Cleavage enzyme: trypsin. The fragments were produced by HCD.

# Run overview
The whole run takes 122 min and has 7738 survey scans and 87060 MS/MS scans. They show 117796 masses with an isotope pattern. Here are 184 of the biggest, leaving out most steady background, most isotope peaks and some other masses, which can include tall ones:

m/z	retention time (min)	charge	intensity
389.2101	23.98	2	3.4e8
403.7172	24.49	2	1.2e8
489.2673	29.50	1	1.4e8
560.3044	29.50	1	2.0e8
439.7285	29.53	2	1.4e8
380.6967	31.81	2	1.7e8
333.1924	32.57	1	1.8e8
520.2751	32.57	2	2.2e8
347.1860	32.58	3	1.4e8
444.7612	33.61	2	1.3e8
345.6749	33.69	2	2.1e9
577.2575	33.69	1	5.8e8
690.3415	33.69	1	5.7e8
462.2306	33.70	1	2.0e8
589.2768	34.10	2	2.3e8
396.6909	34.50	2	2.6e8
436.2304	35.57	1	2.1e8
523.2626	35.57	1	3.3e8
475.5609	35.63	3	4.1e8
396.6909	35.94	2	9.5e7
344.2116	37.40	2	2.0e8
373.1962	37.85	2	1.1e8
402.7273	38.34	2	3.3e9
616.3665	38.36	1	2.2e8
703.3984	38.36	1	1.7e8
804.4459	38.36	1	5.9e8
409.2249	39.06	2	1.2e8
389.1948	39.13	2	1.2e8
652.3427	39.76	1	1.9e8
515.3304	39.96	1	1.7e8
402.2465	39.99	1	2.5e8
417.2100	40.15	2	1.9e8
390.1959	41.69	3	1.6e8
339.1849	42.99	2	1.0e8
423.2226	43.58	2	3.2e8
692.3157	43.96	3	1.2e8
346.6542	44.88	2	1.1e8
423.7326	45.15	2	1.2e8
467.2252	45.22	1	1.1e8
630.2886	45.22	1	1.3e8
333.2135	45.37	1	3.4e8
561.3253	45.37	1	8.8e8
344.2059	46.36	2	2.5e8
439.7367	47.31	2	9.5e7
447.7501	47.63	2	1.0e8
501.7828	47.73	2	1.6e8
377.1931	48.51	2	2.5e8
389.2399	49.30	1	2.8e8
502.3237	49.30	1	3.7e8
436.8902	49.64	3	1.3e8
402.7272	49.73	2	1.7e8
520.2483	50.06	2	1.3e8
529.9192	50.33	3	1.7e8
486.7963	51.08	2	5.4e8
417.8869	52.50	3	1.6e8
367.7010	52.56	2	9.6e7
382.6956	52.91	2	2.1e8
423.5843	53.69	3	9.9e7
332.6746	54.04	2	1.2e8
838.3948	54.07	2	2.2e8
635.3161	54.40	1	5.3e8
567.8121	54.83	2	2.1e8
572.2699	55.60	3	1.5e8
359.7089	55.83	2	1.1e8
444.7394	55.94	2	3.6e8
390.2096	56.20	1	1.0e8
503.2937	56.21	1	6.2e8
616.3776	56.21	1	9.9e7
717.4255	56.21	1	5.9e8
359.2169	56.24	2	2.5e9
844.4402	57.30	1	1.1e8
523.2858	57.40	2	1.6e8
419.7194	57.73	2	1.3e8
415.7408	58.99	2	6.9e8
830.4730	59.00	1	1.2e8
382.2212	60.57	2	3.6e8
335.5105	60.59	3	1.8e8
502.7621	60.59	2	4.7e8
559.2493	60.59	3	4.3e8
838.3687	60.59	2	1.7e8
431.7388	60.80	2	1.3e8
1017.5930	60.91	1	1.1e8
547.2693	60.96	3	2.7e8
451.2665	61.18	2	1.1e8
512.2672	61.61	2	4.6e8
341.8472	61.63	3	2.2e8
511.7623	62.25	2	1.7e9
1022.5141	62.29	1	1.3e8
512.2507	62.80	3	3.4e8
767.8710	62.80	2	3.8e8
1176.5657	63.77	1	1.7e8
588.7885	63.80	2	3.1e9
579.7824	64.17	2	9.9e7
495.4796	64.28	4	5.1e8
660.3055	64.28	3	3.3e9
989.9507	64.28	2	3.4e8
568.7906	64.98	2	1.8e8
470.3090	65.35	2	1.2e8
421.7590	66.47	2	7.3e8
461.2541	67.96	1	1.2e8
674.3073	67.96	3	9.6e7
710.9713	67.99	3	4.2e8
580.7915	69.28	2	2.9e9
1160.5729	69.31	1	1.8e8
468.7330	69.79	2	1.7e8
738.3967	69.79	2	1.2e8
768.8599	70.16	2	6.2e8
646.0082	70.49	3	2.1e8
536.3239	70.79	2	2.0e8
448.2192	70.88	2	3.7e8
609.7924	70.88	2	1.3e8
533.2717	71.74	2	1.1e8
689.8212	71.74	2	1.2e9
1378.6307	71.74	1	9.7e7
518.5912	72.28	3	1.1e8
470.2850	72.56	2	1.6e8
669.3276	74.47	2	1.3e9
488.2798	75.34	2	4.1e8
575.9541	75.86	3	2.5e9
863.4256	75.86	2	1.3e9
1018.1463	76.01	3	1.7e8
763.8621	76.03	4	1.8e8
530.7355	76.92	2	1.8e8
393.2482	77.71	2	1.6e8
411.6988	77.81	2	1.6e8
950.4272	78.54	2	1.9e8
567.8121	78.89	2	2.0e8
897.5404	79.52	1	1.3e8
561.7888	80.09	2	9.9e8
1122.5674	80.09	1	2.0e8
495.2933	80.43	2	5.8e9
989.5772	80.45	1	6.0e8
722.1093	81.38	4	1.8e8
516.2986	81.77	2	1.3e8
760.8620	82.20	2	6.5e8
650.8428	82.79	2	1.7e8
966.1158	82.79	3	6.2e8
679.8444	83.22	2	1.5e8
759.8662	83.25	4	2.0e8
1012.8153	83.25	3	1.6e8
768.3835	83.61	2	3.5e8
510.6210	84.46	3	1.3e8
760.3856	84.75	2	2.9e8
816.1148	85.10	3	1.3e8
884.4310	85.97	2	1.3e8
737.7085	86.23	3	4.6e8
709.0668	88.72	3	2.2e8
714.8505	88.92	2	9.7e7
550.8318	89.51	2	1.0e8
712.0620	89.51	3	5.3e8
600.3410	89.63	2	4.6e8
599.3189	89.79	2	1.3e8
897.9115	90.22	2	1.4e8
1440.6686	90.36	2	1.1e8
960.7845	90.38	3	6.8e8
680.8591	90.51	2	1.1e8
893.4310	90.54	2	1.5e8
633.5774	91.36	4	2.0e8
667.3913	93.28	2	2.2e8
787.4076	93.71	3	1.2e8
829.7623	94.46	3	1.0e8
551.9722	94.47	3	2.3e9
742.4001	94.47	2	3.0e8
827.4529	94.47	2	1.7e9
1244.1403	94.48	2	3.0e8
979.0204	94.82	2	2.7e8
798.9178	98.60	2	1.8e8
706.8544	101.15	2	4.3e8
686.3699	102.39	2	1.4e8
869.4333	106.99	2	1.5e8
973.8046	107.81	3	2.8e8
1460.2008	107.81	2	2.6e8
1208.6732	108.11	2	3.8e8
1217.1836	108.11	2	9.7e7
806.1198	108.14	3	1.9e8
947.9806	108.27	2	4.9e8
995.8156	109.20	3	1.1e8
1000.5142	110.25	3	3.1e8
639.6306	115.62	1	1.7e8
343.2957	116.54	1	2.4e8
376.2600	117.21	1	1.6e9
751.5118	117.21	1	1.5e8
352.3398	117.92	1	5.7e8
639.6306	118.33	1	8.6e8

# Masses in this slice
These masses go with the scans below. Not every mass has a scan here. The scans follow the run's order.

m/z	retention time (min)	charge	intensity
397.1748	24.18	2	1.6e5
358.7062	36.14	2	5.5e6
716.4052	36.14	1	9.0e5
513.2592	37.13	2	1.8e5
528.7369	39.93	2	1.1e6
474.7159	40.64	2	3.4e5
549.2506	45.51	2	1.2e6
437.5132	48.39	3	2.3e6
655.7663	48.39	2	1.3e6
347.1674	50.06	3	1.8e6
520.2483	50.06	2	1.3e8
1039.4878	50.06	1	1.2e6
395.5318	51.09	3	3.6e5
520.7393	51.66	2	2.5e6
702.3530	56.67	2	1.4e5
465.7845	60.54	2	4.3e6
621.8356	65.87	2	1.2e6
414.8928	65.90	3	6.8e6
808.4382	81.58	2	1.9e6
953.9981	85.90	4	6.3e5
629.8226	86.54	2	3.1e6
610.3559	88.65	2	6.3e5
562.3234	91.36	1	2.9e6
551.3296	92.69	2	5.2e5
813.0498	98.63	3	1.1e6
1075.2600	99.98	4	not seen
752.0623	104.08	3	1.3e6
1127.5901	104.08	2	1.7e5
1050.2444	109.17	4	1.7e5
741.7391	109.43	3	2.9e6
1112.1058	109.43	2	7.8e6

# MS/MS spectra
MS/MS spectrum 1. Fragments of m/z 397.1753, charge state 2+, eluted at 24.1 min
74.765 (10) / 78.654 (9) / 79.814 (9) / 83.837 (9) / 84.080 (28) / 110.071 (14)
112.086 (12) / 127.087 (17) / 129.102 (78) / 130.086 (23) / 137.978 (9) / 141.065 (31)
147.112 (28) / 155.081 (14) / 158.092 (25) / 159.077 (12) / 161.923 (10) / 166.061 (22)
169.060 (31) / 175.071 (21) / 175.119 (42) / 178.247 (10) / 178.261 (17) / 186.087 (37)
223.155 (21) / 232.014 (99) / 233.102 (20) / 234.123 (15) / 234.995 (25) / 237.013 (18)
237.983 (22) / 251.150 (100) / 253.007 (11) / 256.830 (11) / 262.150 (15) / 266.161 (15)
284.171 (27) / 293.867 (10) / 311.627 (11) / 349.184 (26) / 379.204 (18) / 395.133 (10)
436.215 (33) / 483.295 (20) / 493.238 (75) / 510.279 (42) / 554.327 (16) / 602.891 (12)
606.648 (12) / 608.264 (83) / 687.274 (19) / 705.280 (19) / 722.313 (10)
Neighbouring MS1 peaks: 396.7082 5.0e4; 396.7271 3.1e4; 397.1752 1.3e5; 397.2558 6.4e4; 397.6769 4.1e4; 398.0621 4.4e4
Best candidate: ANDGSSSR 99%
Peaks accounted for:
* 112.086 = R-17 immonium
* 158.092 = a_2
* 169.060 = b_2-17
* 175.119 = y_1
* 186.087 = b_2
* 262.150 = y_2
* 349.184 = y_3
* 436.215 = y_4
* 493.238 = y_5
* 608.264 = y_6
* 705.280 = y_7-17
* 722.313 = y_7

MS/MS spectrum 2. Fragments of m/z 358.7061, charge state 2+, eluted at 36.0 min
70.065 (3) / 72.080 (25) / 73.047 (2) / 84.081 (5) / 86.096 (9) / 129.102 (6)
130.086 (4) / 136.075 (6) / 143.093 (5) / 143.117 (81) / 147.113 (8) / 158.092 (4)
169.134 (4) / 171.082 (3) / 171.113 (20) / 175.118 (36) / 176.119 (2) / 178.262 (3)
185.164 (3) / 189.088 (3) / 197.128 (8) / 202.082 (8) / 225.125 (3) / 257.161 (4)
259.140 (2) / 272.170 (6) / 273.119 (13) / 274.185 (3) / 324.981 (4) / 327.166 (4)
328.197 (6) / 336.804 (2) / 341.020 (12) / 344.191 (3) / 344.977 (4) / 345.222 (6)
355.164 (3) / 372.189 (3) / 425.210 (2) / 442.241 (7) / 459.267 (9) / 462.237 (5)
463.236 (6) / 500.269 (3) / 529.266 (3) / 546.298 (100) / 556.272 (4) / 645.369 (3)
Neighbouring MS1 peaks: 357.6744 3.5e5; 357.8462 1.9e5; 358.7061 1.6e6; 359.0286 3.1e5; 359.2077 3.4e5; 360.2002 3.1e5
Best candidate: AVSNAVR 99%
Peaks accounted for:
* 72.080 = V immonium
* 143.117 = a_2
* 158.092 = y_1-17
* 171.113 = b_2
* 175.118 = y_1
* 176.119 = y_1 isotope
* 202.082 = int(SN)
* 257.161 = y_2-17
* 273.119 = int(SNA)
* 274.185 = y_2
* 328.197 = y_3-17
* 344.191 = a_4
* 345.222 = y_3
* 355.164 = b_4-17
* 372.189 = b_4
* 425.210 = b_5-18
* 442.241 = y_4-17
* 459.267 = y_4
* 529.266 = y_5-17
* 546.298 = y_5
* 645.369 = y_6

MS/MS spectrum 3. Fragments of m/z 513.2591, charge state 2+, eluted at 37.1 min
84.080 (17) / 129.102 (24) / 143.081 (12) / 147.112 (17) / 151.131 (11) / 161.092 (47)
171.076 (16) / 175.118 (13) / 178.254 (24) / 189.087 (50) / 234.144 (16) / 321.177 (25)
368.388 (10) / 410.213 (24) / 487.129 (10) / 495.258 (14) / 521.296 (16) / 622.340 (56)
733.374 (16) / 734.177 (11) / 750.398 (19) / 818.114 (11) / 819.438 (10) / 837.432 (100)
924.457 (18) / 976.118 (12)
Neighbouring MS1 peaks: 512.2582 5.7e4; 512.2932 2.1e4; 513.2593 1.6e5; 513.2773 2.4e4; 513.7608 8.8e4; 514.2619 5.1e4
Best candidate: TSSQTSLSSK 99%
Peaks accounted for:
* 84.080 = K-17 immonium
* 129.102 = y_1-18
* 147.112 = y_1
* 161.092 = a_2
* 171.076 = b_2-18
* 189.087 = b_2
* 234.144 = y_2
* 321.177 = y_3
* 410.213 = y_8-18^2
* 521.296 = y_5
* 622.340 = y_6
* 733.374 = y_7-17
* 750.398 = y_7
* 837.432 = y_8
* 924.457 = y_9

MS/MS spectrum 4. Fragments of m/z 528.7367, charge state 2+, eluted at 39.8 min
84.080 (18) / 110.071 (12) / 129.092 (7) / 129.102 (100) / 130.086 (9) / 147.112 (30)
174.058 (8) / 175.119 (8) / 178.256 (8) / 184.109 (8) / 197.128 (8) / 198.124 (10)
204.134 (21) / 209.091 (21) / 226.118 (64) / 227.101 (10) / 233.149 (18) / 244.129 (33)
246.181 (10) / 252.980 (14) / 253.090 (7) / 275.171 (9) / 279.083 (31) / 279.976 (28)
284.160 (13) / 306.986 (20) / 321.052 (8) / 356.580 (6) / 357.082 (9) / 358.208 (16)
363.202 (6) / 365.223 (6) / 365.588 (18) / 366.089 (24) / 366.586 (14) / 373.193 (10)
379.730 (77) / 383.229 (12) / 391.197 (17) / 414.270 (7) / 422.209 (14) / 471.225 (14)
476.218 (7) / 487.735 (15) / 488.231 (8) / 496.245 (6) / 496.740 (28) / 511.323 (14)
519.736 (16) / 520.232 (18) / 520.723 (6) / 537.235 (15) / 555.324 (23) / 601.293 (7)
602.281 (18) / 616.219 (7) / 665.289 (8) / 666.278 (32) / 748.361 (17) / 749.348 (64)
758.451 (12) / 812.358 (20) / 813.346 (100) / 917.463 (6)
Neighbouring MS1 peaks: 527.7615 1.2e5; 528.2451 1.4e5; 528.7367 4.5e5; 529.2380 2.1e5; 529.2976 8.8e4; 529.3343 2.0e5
Best candidate: DKFEN[+0.9840]M[+15.9949]GAK 99%
Peaks accounted for:
* 84.080 = K-17 immonium
* 129.102 = y_1-18
* 130.086 = y_1-17
* 147.112 = y_1
* 226.118 = b_2-18
* 227.101 = b_2-17
* 244.129 = b_2
* 275.171 = y_3
* 358.208 = y_4-64
* 363.202 = a_3
* 373.193 = b_3-18
* 391.197 = b_3
* 422.209 = y_4
* 471.225 = y_8^2
* 496.740 = p-64^2
* 519.736 = p-18^2
* 520.232 = b_4
* 537.235 = y_5
* 602.281 = y_6-64
* 666.278 = y_6
* 749.348 = y_7-64
* 813.346 = y_7

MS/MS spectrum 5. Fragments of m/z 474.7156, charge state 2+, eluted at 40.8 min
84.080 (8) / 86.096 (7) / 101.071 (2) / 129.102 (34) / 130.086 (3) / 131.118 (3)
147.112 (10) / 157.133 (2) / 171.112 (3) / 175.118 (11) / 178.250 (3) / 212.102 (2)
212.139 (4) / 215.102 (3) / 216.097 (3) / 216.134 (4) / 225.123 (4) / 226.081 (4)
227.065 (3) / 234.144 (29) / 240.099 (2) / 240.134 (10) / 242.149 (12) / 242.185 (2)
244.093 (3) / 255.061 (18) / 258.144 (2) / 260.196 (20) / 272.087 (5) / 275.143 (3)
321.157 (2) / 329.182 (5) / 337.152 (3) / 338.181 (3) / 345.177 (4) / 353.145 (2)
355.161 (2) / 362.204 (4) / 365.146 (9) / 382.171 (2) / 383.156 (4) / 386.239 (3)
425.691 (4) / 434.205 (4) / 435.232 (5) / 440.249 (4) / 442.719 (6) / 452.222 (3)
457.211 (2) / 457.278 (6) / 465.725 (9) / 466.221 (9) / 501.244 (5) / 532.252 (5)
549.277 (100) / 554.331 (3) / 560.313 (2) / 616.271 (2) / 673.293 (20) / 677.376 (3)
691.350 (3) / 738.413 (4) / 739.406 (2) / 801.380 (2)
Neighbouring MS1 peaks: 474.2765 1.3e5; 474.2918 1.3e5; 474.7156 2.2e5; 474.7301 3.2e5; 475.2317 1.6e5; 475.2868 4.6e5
Best candidate: M[+15.9949]KGDYYR 90%
Peaks accounted for:
* 84.080 = K-17 immonium
* 175.118 = y_1
* 212.139 = b_2-64
* 321.157 = y_2-17
* 337.152 = y_5^2
* 338.181 = y_2
* 501.244 = y_3
* 616.271 = y_4
* 673.293 = y_5
* 801.380 = y_6
Further peaks fit a co-eluting peptide: KEPVKTPSPAPAAK (3+), giving y_1 147.112, b_2 258.144, y_4 386.239, y_5 457.278, y_6 554.331, y_8 738.413

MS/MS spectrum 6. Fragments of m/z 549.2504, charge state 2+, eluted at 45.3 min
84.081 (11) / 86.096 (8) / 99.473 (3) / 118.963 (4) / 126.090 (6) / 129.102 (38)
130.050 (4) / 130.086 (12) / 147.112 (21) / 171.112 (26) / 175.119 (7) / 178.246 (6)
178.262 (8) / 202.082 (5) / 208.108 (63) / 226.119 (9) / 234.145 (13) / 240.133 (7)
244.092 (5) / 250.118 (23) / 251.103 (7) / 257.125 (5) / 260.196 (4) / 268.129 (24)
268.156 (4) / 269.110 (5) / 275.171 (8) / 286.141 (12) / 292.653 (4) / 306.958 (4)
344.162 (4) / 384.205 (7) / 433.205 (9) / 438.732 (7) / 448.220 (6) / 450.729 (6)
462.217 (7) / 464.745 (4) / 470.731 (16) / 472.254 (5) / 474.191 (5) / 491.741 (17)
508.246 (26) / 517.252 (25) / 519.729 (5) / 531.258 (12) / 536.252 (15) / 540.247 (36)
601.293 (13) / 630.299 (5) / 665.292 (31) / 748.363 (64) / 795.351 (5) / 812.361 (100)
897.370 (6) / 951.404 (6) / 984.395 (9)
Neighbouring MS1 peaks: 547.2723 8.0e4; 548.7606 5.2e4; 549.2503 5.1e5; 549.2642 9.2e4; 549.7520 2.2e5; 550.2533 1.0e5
Best candidate: [+42.0106]-DKFENM[+15.9949]GAK 85%
Peaks accounted for:
* 84.081 = K-17 immonium
* 129.102 = y_1-18
* 130.050 = a_1
* 130.086 = y_1-17
* 147.112 = y_1
* 268.129 = b_2-18
* 269.110 = b_2-17
* 275.171 = y_3
* 286.141 = b_2
* 433.205 = b_3
* 438.732 = y_8-64^2
* 462.217 = y_8-17^2
* 470.731 = y_8^2
* 472.254 = y_5-64
* 517.252 = p-64^2
* 536.252 = y_5
* 540.247 = p-18^2
* 601.293 = y_6-64
* 665.292 = y_6
* 748.363 = y_7-64
* 812.361 = y_7
* 951.404 = b_8

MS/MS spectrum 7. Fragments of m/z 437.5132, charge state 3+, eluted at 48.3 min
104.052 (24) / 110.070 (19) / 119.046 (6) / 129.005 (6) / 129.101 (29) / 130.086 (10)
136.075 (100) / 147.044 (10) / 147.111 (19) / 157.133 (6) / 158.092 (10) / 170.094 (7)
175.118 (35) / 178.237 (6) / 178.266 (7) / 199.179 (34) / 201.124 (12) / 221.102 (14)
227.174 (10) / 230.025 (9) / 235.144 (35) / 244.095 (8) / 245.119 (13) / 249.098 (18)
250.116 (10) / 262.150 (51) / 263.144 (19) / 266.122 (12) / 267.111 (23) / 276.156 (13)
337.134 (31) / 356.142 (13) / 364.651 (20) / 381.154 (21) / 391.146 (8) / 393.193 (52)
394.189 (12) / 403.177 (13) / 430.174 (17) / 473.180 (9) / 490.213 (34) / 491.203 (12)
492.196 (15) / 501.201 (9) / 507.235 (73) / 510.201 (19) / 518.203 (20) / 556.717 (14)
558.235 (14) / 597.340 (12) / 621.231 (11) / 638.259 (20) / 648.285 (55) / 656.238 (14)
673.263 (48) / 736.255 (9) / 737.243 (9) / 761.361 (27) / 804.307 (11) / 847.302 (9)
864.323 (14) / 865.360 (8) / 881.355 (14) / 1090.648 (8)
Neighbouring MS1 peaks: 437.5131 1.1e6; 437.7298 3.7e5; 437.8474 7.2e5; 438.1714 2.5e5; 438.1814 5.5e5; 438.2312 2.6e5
Best candidate: YEHQDMNMSR 99%
Peaks accounted for:
* 104.052 = M immonium
* 110.070 = H immonium
* 136.075 = Y immonium
* 158.092 = y_1-17
* 175.118 = y_1
* 244.095 = int(QD)
* 245.119 = y_4-18^2
* 249.098 = int(EH-18)
* 262.150 = y_2
* 267.111 = int(EH)
* 337.134 = b_5^2
* 381.154 = int(HQD)
* 393.193 = y_3
* 430.174 = b_3
* 490.213 = y_4-17
* 501.201 = y_8-17^2
* 507.235 = y_4
* 558.235 = b_4
* 656.238 = b_5-17
* 673.263 = b_5
* 804.307 = b_6
* 864.323 = y_7-17
* 881.355 = y_7

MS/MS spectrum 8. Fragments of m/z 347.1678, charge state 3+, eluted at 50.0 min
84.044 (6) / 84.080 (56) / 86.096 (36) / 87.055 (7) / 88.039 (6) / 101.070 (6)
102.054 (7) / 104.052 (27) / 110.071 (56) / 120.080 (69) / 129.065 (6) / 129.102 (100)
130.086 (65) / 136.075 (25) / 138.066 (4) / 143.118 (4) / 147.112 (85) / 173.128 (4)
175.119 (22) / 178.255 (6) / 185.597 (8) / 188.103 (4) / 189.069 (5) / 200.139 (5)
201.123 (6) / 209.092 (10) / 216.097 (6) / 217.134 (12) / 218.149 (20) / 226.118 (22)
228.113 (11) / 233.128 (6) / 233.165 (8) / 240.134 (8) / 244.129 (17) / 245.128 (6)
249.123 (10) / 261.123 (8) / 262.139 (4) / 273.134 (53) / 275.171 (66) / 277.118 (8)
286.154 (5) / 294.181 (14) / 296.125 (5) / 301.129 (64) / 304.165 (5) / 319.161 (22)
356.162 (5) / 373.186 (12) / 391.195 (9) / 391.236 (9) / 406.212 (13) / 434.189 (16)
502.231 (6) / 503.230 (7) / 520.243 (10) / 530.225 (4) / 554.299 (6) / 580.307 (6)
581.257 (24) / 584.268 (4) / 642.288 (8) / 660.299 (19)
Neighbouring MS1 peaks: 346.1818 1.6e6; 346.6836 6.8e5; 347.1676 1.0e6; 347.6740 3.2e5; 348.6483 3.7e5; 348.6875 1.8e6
Relative to scan 4, this peptide measures about 16.98 Da lighter. The peaks in common include scan 4's b_2, b_3, b_4, y_1 and y_3.
Best candidate: DKFENMGAK 99%
Peaks accounted for:
* 84.044 = E-18 immonium
* 84.080 = K-17 immonium
* 87.055 = N immonium
* 88.039 = a_1
* 102.054 = E immonium
* 104.052 = M immonium
* 120.080 = F immonium
* 129.102 = y_1-18
* 130.086 = y_1-17
* 147.112 = y_1
* 200.139 = y_2-18
* 201.123 = y_2-17
* 218.149 = y_2
* 226.118 = b_2-18
* 244.129 = b_2
* 275.171 = y_3
* 373.186 = b_3-18
* 391.195 = b_3
* 406.212 = y_4
* 502.231 = b_4-18
* 503.230 = y_5-17
* 520.243 = b_4

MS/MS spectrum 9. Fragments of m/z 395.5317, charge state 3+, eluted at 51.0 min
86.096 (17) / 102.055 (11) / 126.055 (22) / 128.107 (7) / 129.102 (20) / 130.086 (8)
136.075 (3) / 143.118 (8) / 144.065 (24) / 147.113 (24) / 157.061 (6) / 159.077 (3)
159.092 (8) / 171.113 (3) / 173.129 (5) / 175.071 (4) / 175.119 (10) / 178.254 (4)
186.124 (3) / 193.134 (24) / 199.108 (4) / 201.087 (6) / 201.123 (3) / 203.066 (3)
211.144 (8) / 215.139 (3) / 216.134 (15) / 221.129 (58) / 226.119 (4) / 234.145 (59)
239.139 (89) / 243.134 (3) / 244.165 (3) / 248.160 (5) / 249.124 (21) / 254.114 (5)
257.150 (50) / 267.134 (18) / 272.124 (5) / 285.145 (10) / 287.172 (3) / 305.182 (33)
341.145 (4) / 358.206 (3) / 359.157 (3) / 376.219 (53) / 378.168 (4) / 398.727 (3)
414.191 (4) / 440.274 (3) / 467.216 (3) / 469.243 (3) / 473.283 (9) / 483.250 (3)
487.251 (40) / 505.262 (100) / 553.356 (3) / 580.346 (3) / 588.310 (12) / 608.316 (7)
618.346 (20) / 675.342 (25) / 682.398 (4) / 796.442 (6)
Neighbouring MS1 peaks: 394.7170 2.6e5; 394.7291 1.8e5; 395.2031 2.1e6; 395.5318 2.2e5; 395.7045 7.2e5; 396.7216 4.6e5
Best candidate: SDWNELHKR 90%
Peaks accounted for:
* 86.096 = L/I immonium
* 102.055 = E immonium
* 159.092 = W immonium
* 175.071 = a_2
* 175.119 = y_1
* 203.066 = b_2
* 398.727 = y_6^2
* 440.274 = y_3
* 483.250 = y_7-17^2
* 553.356 = y_4
* 682.398 = y_5
* 796.442 = y_6

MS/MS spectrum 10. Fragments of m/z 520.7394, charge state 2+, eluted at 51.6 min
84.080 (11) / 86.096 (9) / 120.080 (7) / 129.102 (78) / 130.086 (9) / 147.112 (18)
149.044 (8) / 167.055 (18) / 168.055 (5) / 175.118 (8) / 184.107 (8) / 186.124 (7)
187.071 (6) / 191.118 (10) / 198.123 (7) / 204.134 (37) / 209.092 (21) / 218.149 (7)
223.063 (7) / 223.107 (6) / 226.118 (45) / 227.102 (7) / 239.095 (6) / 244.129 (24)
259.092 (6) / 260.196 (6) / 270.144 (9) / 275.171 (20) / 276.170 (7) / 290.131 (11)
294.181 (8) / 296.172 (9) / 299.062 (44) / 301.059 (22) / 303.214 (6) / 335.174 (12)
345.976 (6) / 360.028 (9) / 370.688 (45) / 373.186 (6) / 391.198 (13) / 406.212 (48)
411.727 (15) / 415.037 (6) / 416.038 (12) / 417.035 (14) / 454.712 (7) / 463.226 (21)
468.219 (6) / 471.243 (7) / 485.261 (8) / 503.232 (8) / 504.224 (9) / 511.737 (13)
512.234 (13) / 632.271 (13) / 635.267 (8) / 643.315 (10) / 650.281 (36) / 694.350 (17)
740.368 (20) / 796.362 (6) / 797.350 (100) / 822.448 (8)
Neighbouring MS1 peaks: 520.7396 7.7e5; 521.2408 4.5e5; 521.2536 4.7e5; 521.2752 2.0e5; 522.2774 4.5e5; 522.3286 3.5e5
Compared with scan 8, the neutral mass is about 0.98 Da heavier. Recurring here: that scan's b_2, b_3, y_1, y_2, y_3 and y_4.
Best candidate: DKFEN[+0.9840]MGAK 98%
Peaks accounted for:
* 84.080 = K-17 immonium
* 120.080 = F immonium
* 129.102 = y_1-18
* 130.086 = y_1-17
* 147.112 = y_1
* 218.149 = y_2
* 226.118 = b_2-18
* 227.102 = b_2-17
* 244.129 = b_2
* 275.171 = y_3
* 276.170 = int(KF)
* 373.186 = b_3-18
* 391.198 = b_3
* 406.212 = y_4
* 454.712 = y_8-17^2
* 463.226 = y_8^2
* 511.737 = p-18^2
* 512.234 = p-18^2 isotope
* 632.271 = y_6-18
* 635.267 = b_5
* 650.281 = y_6
* 797.350 = y_7

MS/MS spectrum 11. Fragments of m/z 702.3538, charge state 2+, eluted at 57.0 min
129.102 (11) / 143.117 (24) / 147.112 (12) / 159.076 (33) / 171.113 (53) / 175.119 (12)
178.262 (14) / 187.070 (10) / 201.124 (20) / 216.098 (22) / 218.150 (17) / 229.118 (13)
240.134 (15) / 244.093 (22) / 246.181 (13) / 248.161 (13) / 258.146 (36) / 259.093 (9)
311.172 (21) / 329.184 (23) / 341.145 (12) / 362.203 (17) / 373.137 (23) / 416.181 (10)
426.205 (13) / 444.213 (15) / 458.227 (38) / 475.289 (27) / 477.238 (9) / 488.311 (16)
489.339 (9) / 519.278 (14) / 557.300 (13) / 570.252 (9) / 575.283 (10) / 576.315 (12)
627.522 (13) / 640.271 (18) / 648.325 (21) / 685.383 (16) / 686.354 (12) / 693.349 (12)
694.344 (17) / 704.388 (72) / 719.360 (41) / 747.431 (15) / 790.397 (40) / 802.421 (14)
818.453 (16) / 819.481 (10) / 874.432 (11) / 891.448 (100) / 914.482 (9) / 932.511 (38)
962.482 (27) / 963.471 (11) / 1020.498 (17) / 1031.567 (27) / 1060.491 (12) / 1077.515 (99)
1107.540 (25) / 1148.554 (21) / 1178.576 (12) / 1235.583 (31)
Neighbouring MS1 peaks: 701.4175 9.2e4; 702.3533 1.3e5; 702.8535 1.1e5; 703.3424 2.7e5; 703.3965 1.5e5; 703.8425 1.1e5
Best candidate: GGEEVNAEELKTK 99%
Peaks accounted for:
* 129.102 = y_1-18
* 147.112 = y_1
* 216.098 = a_3
* 244.093 = b_3
* 248.161 = y_2
* 373.137 = b_4
* 489.339 = y_4
* 693.349 = p-18^2
* 747.431 = y_6
* 818.453 = y_7
* 914.482 = y_8-18
* 932.511 = y_8
* 1031.567 = y_9

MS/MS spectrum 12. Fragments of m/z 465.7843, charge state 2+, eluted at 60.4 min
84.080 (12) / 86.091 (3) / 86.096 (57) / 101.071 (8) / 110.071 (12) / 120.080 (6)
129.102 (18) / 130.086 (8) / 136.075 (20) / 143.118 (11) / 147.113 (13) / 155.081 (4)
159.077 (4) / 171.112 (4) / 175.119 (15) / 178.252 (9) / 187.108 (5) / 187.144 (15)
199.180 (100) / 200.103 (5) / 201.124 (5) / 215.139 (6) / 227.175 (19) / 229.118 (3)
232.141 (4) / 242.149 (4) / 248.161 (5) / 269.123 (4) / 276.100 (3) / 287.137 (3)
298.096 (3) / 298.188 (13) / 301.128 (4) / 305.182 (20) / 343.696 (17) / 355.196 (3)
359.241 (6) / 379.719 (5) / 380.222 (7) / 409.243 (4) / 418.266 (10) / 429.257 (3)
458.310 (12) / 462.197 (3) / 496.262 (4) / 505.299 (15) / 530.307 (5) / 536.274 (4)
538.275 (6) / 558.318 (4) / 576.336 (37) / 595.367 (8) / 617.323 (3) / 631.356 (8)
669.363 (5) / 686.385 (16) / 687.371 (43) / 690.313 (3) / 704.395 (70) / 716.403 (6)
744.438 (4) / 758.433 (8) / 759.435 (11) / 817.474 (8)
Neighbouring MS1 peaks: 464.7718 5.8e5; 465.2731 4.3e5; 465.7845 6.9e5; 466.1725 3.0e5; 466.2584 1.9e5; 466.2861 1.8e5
Best candidate: LIQASIGTK 99%
Peaks accounted for:
* 84.080 = K-17 immonium
* 86.096 = L/I immonium
* 101.071 = Q immonium
* 129.102 = y_1-18
* 130.086 = y_1-17
* 143.118 = int(IG-28)
* 147.113 = y_1
* 159.077 = int(AS)
* 171.112 = int(IG)
* 199.180 = a_2
* 200.103 = int(QA)
* 201.124 = y_4-17^2
* 227.175 = b_2
* 242.149 = int(IQ)
* 248.161 = y_2
* 269.123 = int(QAS-18)
* 287.137 = int(QAS)
* 305.182 = y_3
* 343.696 = y_7-18^2
* 409.243 = y_8^2
* 418.266 = y_4
* 505.299 = y_5
* 576.336 = y_6
* 686.385 = y_7-18
* 687.371 = y_7-17
* 704.395 = y_7
* 817.474 = y_8

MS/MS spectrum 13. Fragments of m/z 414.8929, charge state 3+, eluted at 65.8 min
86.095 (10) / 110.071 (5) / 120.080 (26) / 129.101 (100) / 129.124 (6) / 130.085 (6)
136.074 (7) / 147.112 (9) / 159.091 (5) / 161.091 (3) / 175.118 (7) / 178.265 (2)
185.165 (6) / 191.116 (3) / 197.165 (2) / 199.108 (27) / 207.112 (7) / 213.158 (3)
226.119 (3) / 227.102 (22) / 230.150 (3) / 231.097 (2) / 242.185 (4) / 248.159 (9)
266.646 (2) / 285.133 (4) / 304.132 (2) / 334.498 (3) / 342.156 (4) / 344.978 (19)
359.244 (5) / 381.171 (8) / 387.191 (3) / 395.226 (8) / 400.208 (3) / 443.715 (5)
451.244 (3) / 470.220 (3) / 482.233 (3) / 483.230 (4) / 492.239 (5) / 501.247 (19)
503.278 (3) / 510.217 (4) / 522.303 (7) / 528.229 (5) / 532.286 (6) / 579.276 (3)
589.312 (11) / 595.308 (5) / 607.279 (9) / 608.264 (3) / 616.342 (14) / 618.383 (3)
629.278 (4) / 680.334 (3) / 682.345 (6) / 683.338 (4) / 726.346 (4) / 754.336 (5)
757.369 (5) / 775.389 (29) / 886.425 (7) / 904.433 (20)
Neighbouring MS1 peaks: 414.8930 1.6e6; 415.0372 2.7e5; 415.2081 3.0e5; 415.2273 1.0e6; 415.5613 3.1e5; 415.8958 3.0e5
Best candidate: LKPEWGHFTK 99%
Peaks accounted for:
* 86.095 = L/I immonium
* 110.071 = H immonium
* 120.080 = F immonium
* 129.101 = y_1-18
* 130.085 = y_1-17
* 147.112 = y_1
* 159.091 = W immonium
* 230.150 = y_2-18
* 242.185 = b_2
* 248.159 = y_2
* 266.646 = y_4^2
* 334.498 = y_8^3
* 342.156 = int(GHF)
* 395.226 = y_3
* 443.715 = y_7-18^2
* 492.239 = y_8-18^2
* 501.247 = y_8^2
* 528.229 = int(WGHF)
* 532.286 = y_4
* 589.312 = y_5
* 757.369 = y_6-18
* 775.389 = y_6
* 886.425 = y_7-18
* 904.433 = y_7

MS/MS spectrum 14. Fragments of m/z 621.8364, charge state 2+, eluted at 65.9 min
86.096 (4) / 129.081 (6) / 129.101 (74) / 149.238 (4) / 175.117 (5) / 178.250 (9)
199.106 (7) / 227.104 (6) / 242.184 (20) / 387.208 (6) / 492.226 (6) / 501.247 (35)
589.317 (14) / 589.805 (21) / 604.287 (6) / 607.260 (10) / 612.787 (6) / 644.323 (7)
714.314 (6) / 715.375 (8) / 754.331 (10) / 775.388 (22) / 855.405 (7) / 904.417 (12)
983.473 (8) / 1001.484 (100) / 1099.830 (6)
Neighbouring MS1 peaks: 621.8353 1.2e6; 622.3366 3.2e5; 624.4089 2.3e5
Same neutral mass as scan 13, in a different charge state and at about the same time. Shared peaks include that scan's b_2, y_5, y_6, y_7 and y_8^2.
Best candidate: LKPEWGHFTK 90%
Peaks accounted for:
* 86.096 = L/I immonium
* 129.101 = y_1-18
* 199.106 = int(PE-28)
* 227.104 = int(PE)
* 242.184 = b_2
* 501.247 = y_8^2
* 589.317 = y_5
* 607.260 = int(PEWGH)
* 754.331 = int(PEWGHF)
* 775.388 = y_6
* 904.417 = y_7
* 983.473 = y_8-18
* 1001.484 = y_8

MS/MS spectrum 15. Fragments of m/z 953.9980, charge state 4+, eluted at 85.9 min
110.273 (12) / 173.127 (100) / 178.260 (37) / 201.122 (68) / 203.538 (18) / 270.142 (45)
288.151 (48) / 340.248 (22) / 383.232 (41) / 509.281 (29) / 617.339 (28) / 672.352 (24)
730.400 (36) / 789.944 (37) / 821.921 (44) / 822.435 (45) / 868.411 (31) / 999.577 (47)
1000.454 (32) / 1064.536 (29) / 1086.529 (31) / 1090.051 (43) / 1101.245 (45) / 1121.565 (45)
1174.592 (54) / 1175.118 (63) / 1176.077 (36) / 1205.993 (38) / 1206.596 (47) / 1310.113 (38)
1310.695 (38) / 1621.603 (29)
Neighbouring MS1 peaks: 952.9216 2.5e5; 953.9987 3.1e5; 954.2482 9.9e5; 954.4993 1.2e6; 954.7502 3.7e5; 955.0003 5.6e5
Best candidate: SLSLIAAHSHITGLGLDENLQPRPTSEGM[+15.9949]VGQLQAR 60%
Peaks accounted for:
* 173.127 = a_2
* 201.122 = b_2
* 270.142 = b_3-18
* 288.151 = b_3
* 383.232 = b_4-18
* 509.281 = b_10^2
* 821.921 = y_15^2
* 1086.529 = y_10-18
* 1121.565 = y_20^2
* 1174.592 = y_22-64^2
* 1206.596 = y_22^2

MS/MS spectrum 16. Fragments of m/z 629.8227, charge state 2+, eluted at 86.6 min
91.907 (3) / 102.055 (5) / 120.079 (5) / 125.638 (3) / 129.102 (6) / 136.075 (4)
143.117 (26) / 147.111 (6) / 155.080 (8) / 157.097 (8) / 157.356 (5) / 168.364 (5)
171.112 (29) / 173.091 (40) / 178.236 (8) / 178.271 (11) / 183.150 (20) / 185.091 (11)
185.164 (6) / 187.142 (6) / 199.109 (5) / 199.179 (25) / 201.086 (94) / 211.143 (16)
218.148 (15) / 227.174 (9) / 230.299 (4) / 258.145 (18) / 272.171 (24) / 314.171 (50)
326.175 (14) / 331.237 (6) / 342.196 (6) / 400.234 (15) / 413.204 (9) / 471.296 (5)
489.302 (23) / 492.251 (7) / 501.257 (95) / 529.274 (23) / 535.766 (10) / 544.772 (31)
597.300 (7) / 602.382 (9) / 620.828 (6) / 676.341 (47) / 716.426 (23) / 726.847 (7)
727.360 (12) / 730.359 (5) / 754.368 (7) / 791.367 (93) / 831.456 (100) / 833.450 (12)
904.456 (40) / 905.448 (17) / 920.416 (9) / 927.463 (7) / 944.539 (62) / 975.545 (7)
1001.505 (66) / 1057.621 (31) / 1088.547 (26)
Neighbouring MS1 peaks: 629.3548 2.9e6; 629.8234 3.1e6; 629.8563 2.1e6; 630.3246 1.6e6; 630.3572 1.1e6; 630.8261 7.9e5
Best candidate: GISPLDFEQPR 99%
Peaks accounted for:
* 102.055 = E immonium
* 120.079 = F immonium
* 143.117 = a_2
* 157.097 = int(SP-28)
* 171.112 = b_2
* 183.150 = int(PL-28)
* 185.091 = int(SP)
* 211.143 = int(PL)
* 258.145 = b_3
* 272.171 = y_2
* 400.234 = y_3
* 413.204 = int(SPLD)
* 492.251 = y_8-18^2
* 501.257 = y_8^2
* 529.274 = y_4
* 535.766 = y_9-18^2
* 544.772 = y_9^2
* 620.828 = p-18^2
* 676.341 = y_5
* 791.367 = y_6
* 904.456 = y_7
* 1001.505 = y_8
* 1088.547 = y_9

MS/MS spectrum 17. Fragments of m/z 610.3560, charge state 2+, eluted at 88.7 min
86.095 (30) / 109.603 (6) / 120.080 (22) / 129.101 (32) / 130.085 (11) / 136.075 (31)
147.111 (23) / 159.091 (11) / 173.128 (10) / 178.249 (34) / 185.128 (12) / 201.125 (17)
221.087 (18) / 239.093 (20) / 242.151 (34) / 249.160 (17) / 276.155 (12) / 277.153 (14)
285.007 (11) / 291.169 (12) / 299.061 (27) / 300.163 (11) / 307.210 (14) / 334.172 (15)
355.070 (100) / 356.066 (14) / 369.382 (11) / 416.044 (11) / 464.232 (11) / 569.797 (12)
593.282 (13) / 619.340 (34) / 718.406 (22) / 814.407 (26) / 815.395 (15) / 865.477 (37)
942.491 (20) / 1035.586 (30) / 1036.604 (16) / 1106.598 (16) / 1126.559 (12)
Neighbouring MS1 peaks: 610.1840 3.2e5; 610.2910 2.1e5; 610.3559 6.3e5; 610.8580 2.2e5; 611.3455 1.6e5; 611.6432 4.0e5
Best candidate: IAGLFVSGAISGK 99%
Peaks accounted for:
* 86.095 = L/I immonium
* 120.080 = F immonium
* 129.101 = y_1-18
* 130.085 = y_1-17
* 147.111 = y_1
* 185.128 = b_2
* 242.151 = b_3
* 291.169 = y_3
* 619.340 = y_7
* 718.406 = y_8
* 865.477 = y_9
* 1035.586 = y_11

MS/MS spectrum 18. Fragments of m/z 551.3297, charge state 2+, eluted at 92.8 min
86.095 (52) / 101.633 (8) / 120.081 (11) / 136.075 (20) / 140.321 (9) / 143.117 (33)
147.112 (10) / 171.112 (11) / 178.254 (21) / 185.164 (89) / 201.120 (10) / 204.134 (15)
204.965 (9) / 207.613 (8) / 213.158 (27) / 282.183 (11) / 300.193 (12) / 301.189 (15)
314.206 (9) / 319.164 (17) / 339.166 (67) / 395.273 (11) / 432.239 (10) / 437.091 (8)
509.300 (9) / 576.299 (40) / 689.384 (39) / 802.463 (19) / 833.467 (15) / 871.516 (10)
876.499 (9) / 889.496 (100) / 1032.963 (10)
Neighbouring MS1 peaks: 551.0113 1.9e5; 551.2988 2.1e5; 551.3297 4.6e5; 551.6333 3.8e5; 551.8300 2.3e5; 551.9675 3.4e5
Best candidate: VISLLGSIDGK 99%
Peaks accounted for:
* 86.095 = L/I immonium
* 143.117 = int(LG-28)
* 147.112 = y_1
* 171.112 = int(LG)
* 185.164 = a_2
* 204.134 = y_2
* 213.158 = b_2
* 282.183 = b_3-18
* 300.193 = b_3
* 314.206 = int(ISL)
* 319.164 = y_3
* 395.273 = b_4-18
* 432.239 = y_4
* 576.299 = y_6
* 689.384 = y_7
* 802.463 = y_8
* 889.496 = y_9

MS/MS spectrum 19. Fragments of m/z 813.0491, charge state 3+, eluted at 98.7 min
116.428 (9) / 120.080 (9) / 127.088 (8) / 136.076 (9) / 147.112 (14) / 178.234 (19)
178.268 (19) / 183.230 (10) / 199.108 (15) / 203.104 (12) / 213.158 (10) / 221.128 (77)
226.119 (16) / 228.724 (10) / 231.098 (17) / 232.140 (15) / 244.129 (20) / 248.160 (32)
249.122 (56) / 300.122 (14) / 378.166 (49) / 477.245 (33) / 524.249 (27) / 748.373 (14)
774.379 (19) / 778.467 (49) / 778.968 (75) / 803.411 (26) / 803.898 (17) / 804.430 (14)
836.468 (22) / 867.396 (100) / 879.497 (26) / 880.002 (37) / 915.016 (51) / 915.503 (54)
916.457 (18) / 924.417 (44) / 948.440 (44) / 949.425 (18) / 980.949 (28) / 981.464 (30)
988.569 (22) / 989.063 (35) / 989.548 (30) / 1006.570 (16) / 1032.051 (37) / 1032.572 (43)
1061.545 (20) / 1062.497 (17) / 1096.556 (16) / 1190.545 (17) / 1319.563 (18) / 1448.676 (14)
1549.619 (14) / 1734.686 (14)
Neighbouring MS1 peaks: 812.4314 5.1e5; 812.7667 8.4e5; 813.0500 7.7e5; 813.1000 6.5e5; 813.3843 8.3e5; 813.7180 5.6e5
Best candidate: TFEVINPSTEEEIC[+71.0371]HIYEGR 90%
Peaks accounted for:
* 120.080 = F immonium
* 136.076 = Y immonium
* 221.128 = a_2
* 232.140 = y_2
* 249.122 = b_2
* 378.166 = b_3
* 524.249 = y_4
* 774.379 = y_6
* 867.396 = y_14^2
* 924.417 = y_15^2
* 948.440 = y_7
* 980.949 = y_16^2
* 1190.545 = y_9
* 1448.676 = y_11

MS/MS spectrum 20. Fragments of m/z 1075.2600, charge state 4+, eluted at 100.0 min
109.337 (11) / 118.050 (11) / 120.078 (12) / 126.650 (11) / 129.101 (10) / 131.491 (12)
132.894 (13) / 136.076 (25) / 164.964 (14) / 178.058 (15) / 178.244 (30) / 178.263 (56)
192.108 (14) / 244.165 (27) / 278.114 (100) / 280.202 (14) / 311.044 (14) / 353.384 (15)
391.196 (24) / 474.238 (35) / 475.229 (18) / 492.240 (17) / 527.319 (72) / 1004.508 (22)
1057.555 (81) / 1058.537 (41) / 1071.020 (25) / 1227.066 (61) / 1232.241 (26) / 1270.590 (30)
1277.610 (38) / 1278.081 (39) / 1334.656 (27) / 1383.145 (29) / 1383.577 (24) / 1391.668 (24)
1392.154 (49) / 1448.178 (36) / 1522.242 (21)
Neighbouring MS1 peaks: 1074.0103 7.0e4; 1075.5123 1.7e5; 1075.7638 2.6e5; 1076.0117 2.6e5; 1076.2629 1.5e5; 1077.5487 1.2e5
Best candidate: YNLTISTSFDNFLDLTPSEEKESLC[+71.0371]REDAHEDPVSPK 90%
Peaks accounted for:
* 120.078 = F immonium
* 129.101 = y_1-18
* 136.076 = Y immonium
* 244.165 = y_2
* 278.114 = b_2
* 391.196 = b_3
* 474.238 = b_4-18
* 492.240 = b_4
* 527.319 = y_5
* 1071.020 = p-17^4
* 1227.066 = y_21^2
* 1277.610 = y_22^2
* 1383.145 = y_24-17^2
* 1391.668 = y_24^2
* 1448.178 = y_25^2

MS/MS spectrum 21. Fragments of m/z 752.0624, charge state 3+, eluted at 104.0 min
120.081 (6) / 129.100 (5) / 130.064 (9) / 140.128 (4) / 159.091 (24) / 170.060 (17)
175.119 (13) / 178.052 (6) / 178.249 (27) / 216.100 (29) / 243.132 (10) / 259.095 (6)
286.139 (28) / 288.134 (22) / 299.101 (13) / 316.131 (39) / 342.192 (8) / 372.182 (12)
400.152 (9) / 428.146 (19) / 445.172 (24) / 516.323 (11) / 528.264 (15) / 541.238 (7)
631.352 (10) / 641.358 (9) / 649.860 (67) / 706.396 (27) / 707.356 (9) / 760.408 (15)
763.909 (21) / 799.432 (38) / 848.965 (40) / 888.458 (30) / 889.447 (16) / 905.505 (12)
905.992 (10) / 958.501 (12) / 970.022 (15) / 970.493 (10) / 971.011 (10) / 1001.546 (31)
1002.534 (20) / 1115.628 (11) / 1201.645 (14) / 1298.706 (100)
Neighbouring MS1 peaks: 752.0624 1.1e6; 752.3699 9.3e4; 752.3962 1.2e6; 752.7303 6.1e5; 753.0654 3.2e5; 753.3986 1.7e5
Best candidate: WEEIVADLPSLLQEDNKVR 99%
Peaks accounted for:
* 159.091 = W immonium
* 175.119 = y_1
* 243.132 = int(EI)
* 259.095 = int(EE)
* 286.139 = int(VAD)
* 288.134 = a_2
* 316.131 = b_2
* 372.182 = y_6-17^2
* 445.172 = b_3
* 516.323 = y_4
* 631.352 = y_5
* 649.860 = y_11^2
* 706.396 = y_12^2
* 760.408 = y_6
* 763.909 = y_13^2
* 799.432 = y_14^2
* 848.965 = y_15^2
* 888.458 = y_7
* 905.505 = y_16^2
* 970.022 = y_17^2
* 1001.546 = y_8
* 1201.645 = y_10
* 1298.706 = y_11

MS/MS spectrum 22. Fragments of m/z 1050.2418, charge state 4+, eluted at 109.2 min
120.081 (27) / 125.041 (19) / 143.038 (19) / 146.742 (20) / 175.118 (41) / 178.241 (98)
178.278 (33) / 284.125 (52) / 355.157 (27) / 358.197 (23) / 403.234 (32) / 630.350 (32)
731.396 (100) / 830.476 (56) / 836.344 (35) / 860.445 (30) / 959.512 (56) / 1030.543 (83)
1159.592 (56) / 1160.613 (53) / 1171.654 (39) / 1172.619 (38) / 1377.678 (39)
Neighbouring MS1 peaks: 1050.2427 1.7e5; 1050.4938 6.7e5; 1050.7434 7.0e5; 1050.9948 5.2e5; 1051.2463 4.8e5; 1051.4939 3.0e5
Best candidate: M[+15.9949]QSDTQEVNDITTLATLHYN[+0.9840]GSTPADAFEAEVTNILDR 45% or M[+15.9949]QSDTQEVN[+0.9840]DITTLATLHYNGSTPADAFEAEVTNILDR 10%
Peaks accounted for under the best match:
* 120.081 = F immonium
* 175.118 = y_1
* 284.125 = int(PAD)
* 355.157 = int(PADA)
* 403.234 = y_3
* 630.350 = y_5
* 731.396 = y_6
* 830.476 = y_7
* 959.512 = y_8
* 1030.543 = y_9
* 1159.592 = y_10
* 1377.678 = y_12

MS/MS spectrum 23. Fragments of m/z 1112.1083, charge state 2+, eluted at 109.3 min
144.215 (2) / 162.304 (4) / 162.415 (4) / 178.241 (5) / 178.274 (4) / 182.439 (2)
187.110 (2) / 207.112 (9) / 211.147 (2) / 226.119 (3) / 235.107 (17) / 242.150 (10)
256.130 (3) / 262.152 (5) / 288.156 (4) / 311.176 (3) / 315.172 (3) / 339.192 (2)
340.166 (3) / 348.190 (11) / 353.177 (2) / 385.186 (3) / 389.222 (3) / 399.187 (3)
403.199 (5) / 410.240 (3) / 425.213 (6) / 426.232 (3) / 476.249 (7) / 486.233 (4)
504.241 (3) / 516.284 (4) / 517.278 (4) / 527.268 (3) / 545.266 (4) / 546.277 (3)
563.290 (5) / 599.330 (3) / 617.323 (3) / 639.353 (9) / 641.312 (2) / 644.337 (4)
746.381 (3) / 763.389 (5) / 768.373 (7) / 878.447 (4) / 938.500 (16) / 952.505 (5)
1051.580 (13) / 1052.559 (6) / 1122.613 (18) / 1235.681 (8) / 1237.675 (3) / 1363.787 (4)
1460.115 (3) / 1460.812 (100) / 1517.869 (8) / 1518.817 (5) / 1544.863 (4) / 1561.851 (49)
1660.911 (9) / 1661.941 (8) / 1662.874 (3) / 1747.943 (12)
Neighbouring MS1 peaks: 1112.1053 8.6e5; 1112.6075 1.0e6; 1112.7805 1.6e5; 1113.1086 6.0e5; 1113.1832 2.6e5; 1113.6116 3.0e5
Best candidate: SFLQSVTPQLALGLETLYSR 99%
Peaks accounted for:
* 207.112 = a_2
* 226.119 = int(PQ)
* 235.107 = b_2
* 242.150 = int(LQ)
* 262.152 = y_2
* 288.156 = int(SVT)
* 348.190 = b_3
* 410.240 = int(PQLA)
* 425.213 = y_3
* 426.232 = int(VTPQ)
* 476.249 = b_4
* 545.266 = b_5-18
* 563.290 = b_5
* 639.353 = y_5
* 644.337 = b_6-18
* 746.381 = b_7-17
* 763.389 = b_7
* 938.500 = y_8
* 1051.580 = y_9
* 1122.613 = y_10
* 1235.681 = y_11
* 1460.812 = y_13
* 1561.851 = y_14
* 1660.911 = y_15
* 1747.943 = y_16

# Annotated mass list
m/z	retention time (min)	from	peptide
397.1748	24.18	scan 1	ANDGSSSR
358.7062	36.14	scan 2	AVSNAVR
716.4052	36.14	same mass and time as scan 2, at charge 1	AVSNAVR
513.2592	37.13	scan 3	TSSQTSLSSK
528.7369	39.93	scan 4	DKFEN[+0.9840]M[+15.9949]GAK
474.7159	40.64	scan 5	M[+15.9949]KGDYYR
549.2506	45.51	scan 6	[+42.0106]-DKFENM[+15.9949]GAK
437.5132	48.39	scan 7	YEHQDMNMSR
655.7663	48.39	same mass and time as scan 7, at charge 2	YEHQDMNMSR
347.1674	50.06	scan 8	DKFENMGAK
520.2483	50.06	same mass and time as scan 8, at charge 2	DKFENMGAK
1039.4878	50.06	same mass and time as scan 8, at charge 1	DKFENMGAK
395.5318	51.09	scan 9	SDWNELHKR
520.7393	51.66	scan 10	DKFEN[+0.9840]MGAK
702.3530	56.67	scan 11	GGEEVNAEELKTK
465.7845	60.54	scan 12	LIQASIGTK
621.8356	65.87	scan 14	LKPEWGHFTK
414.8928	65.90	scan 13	LKPEWGHFTK
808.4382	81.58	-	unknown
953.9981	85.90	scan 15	SLSLIAAHSHITGLGLDENLQPRPTSEGM[+15.9949]VGQLQAR (uncertain)
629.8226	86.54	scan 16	GISPLDFEQPR
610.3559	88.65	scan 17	IAGLFVSGAISGK
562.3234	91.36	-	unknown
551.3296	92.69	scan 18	VISLLGSIDGK
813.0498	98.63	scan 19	TFEVINPSTEEEIC[+71.0371]HIYEGR
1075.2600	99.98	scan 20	YNLTISTSFDNFLDLTPSEEKESLC[+71.0371]REDAHEDPVSPK
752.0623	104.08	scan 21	WEEIVADLPSLLQEDNKVR
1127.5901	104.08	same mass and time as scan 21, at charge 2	WEEIVADLPSLLQEDNKVR
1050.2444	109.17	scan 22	M[+15.9949]QSDTQEVNDITTLATLHYN[+0.9840]GSTPADAFEAEVTNILDR (only a guess)
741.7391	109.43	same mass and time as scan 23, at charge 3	SFLQSVTPQLALGLETLYSR
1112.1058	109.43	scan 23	SFLQSVTPQLALGLETLYSR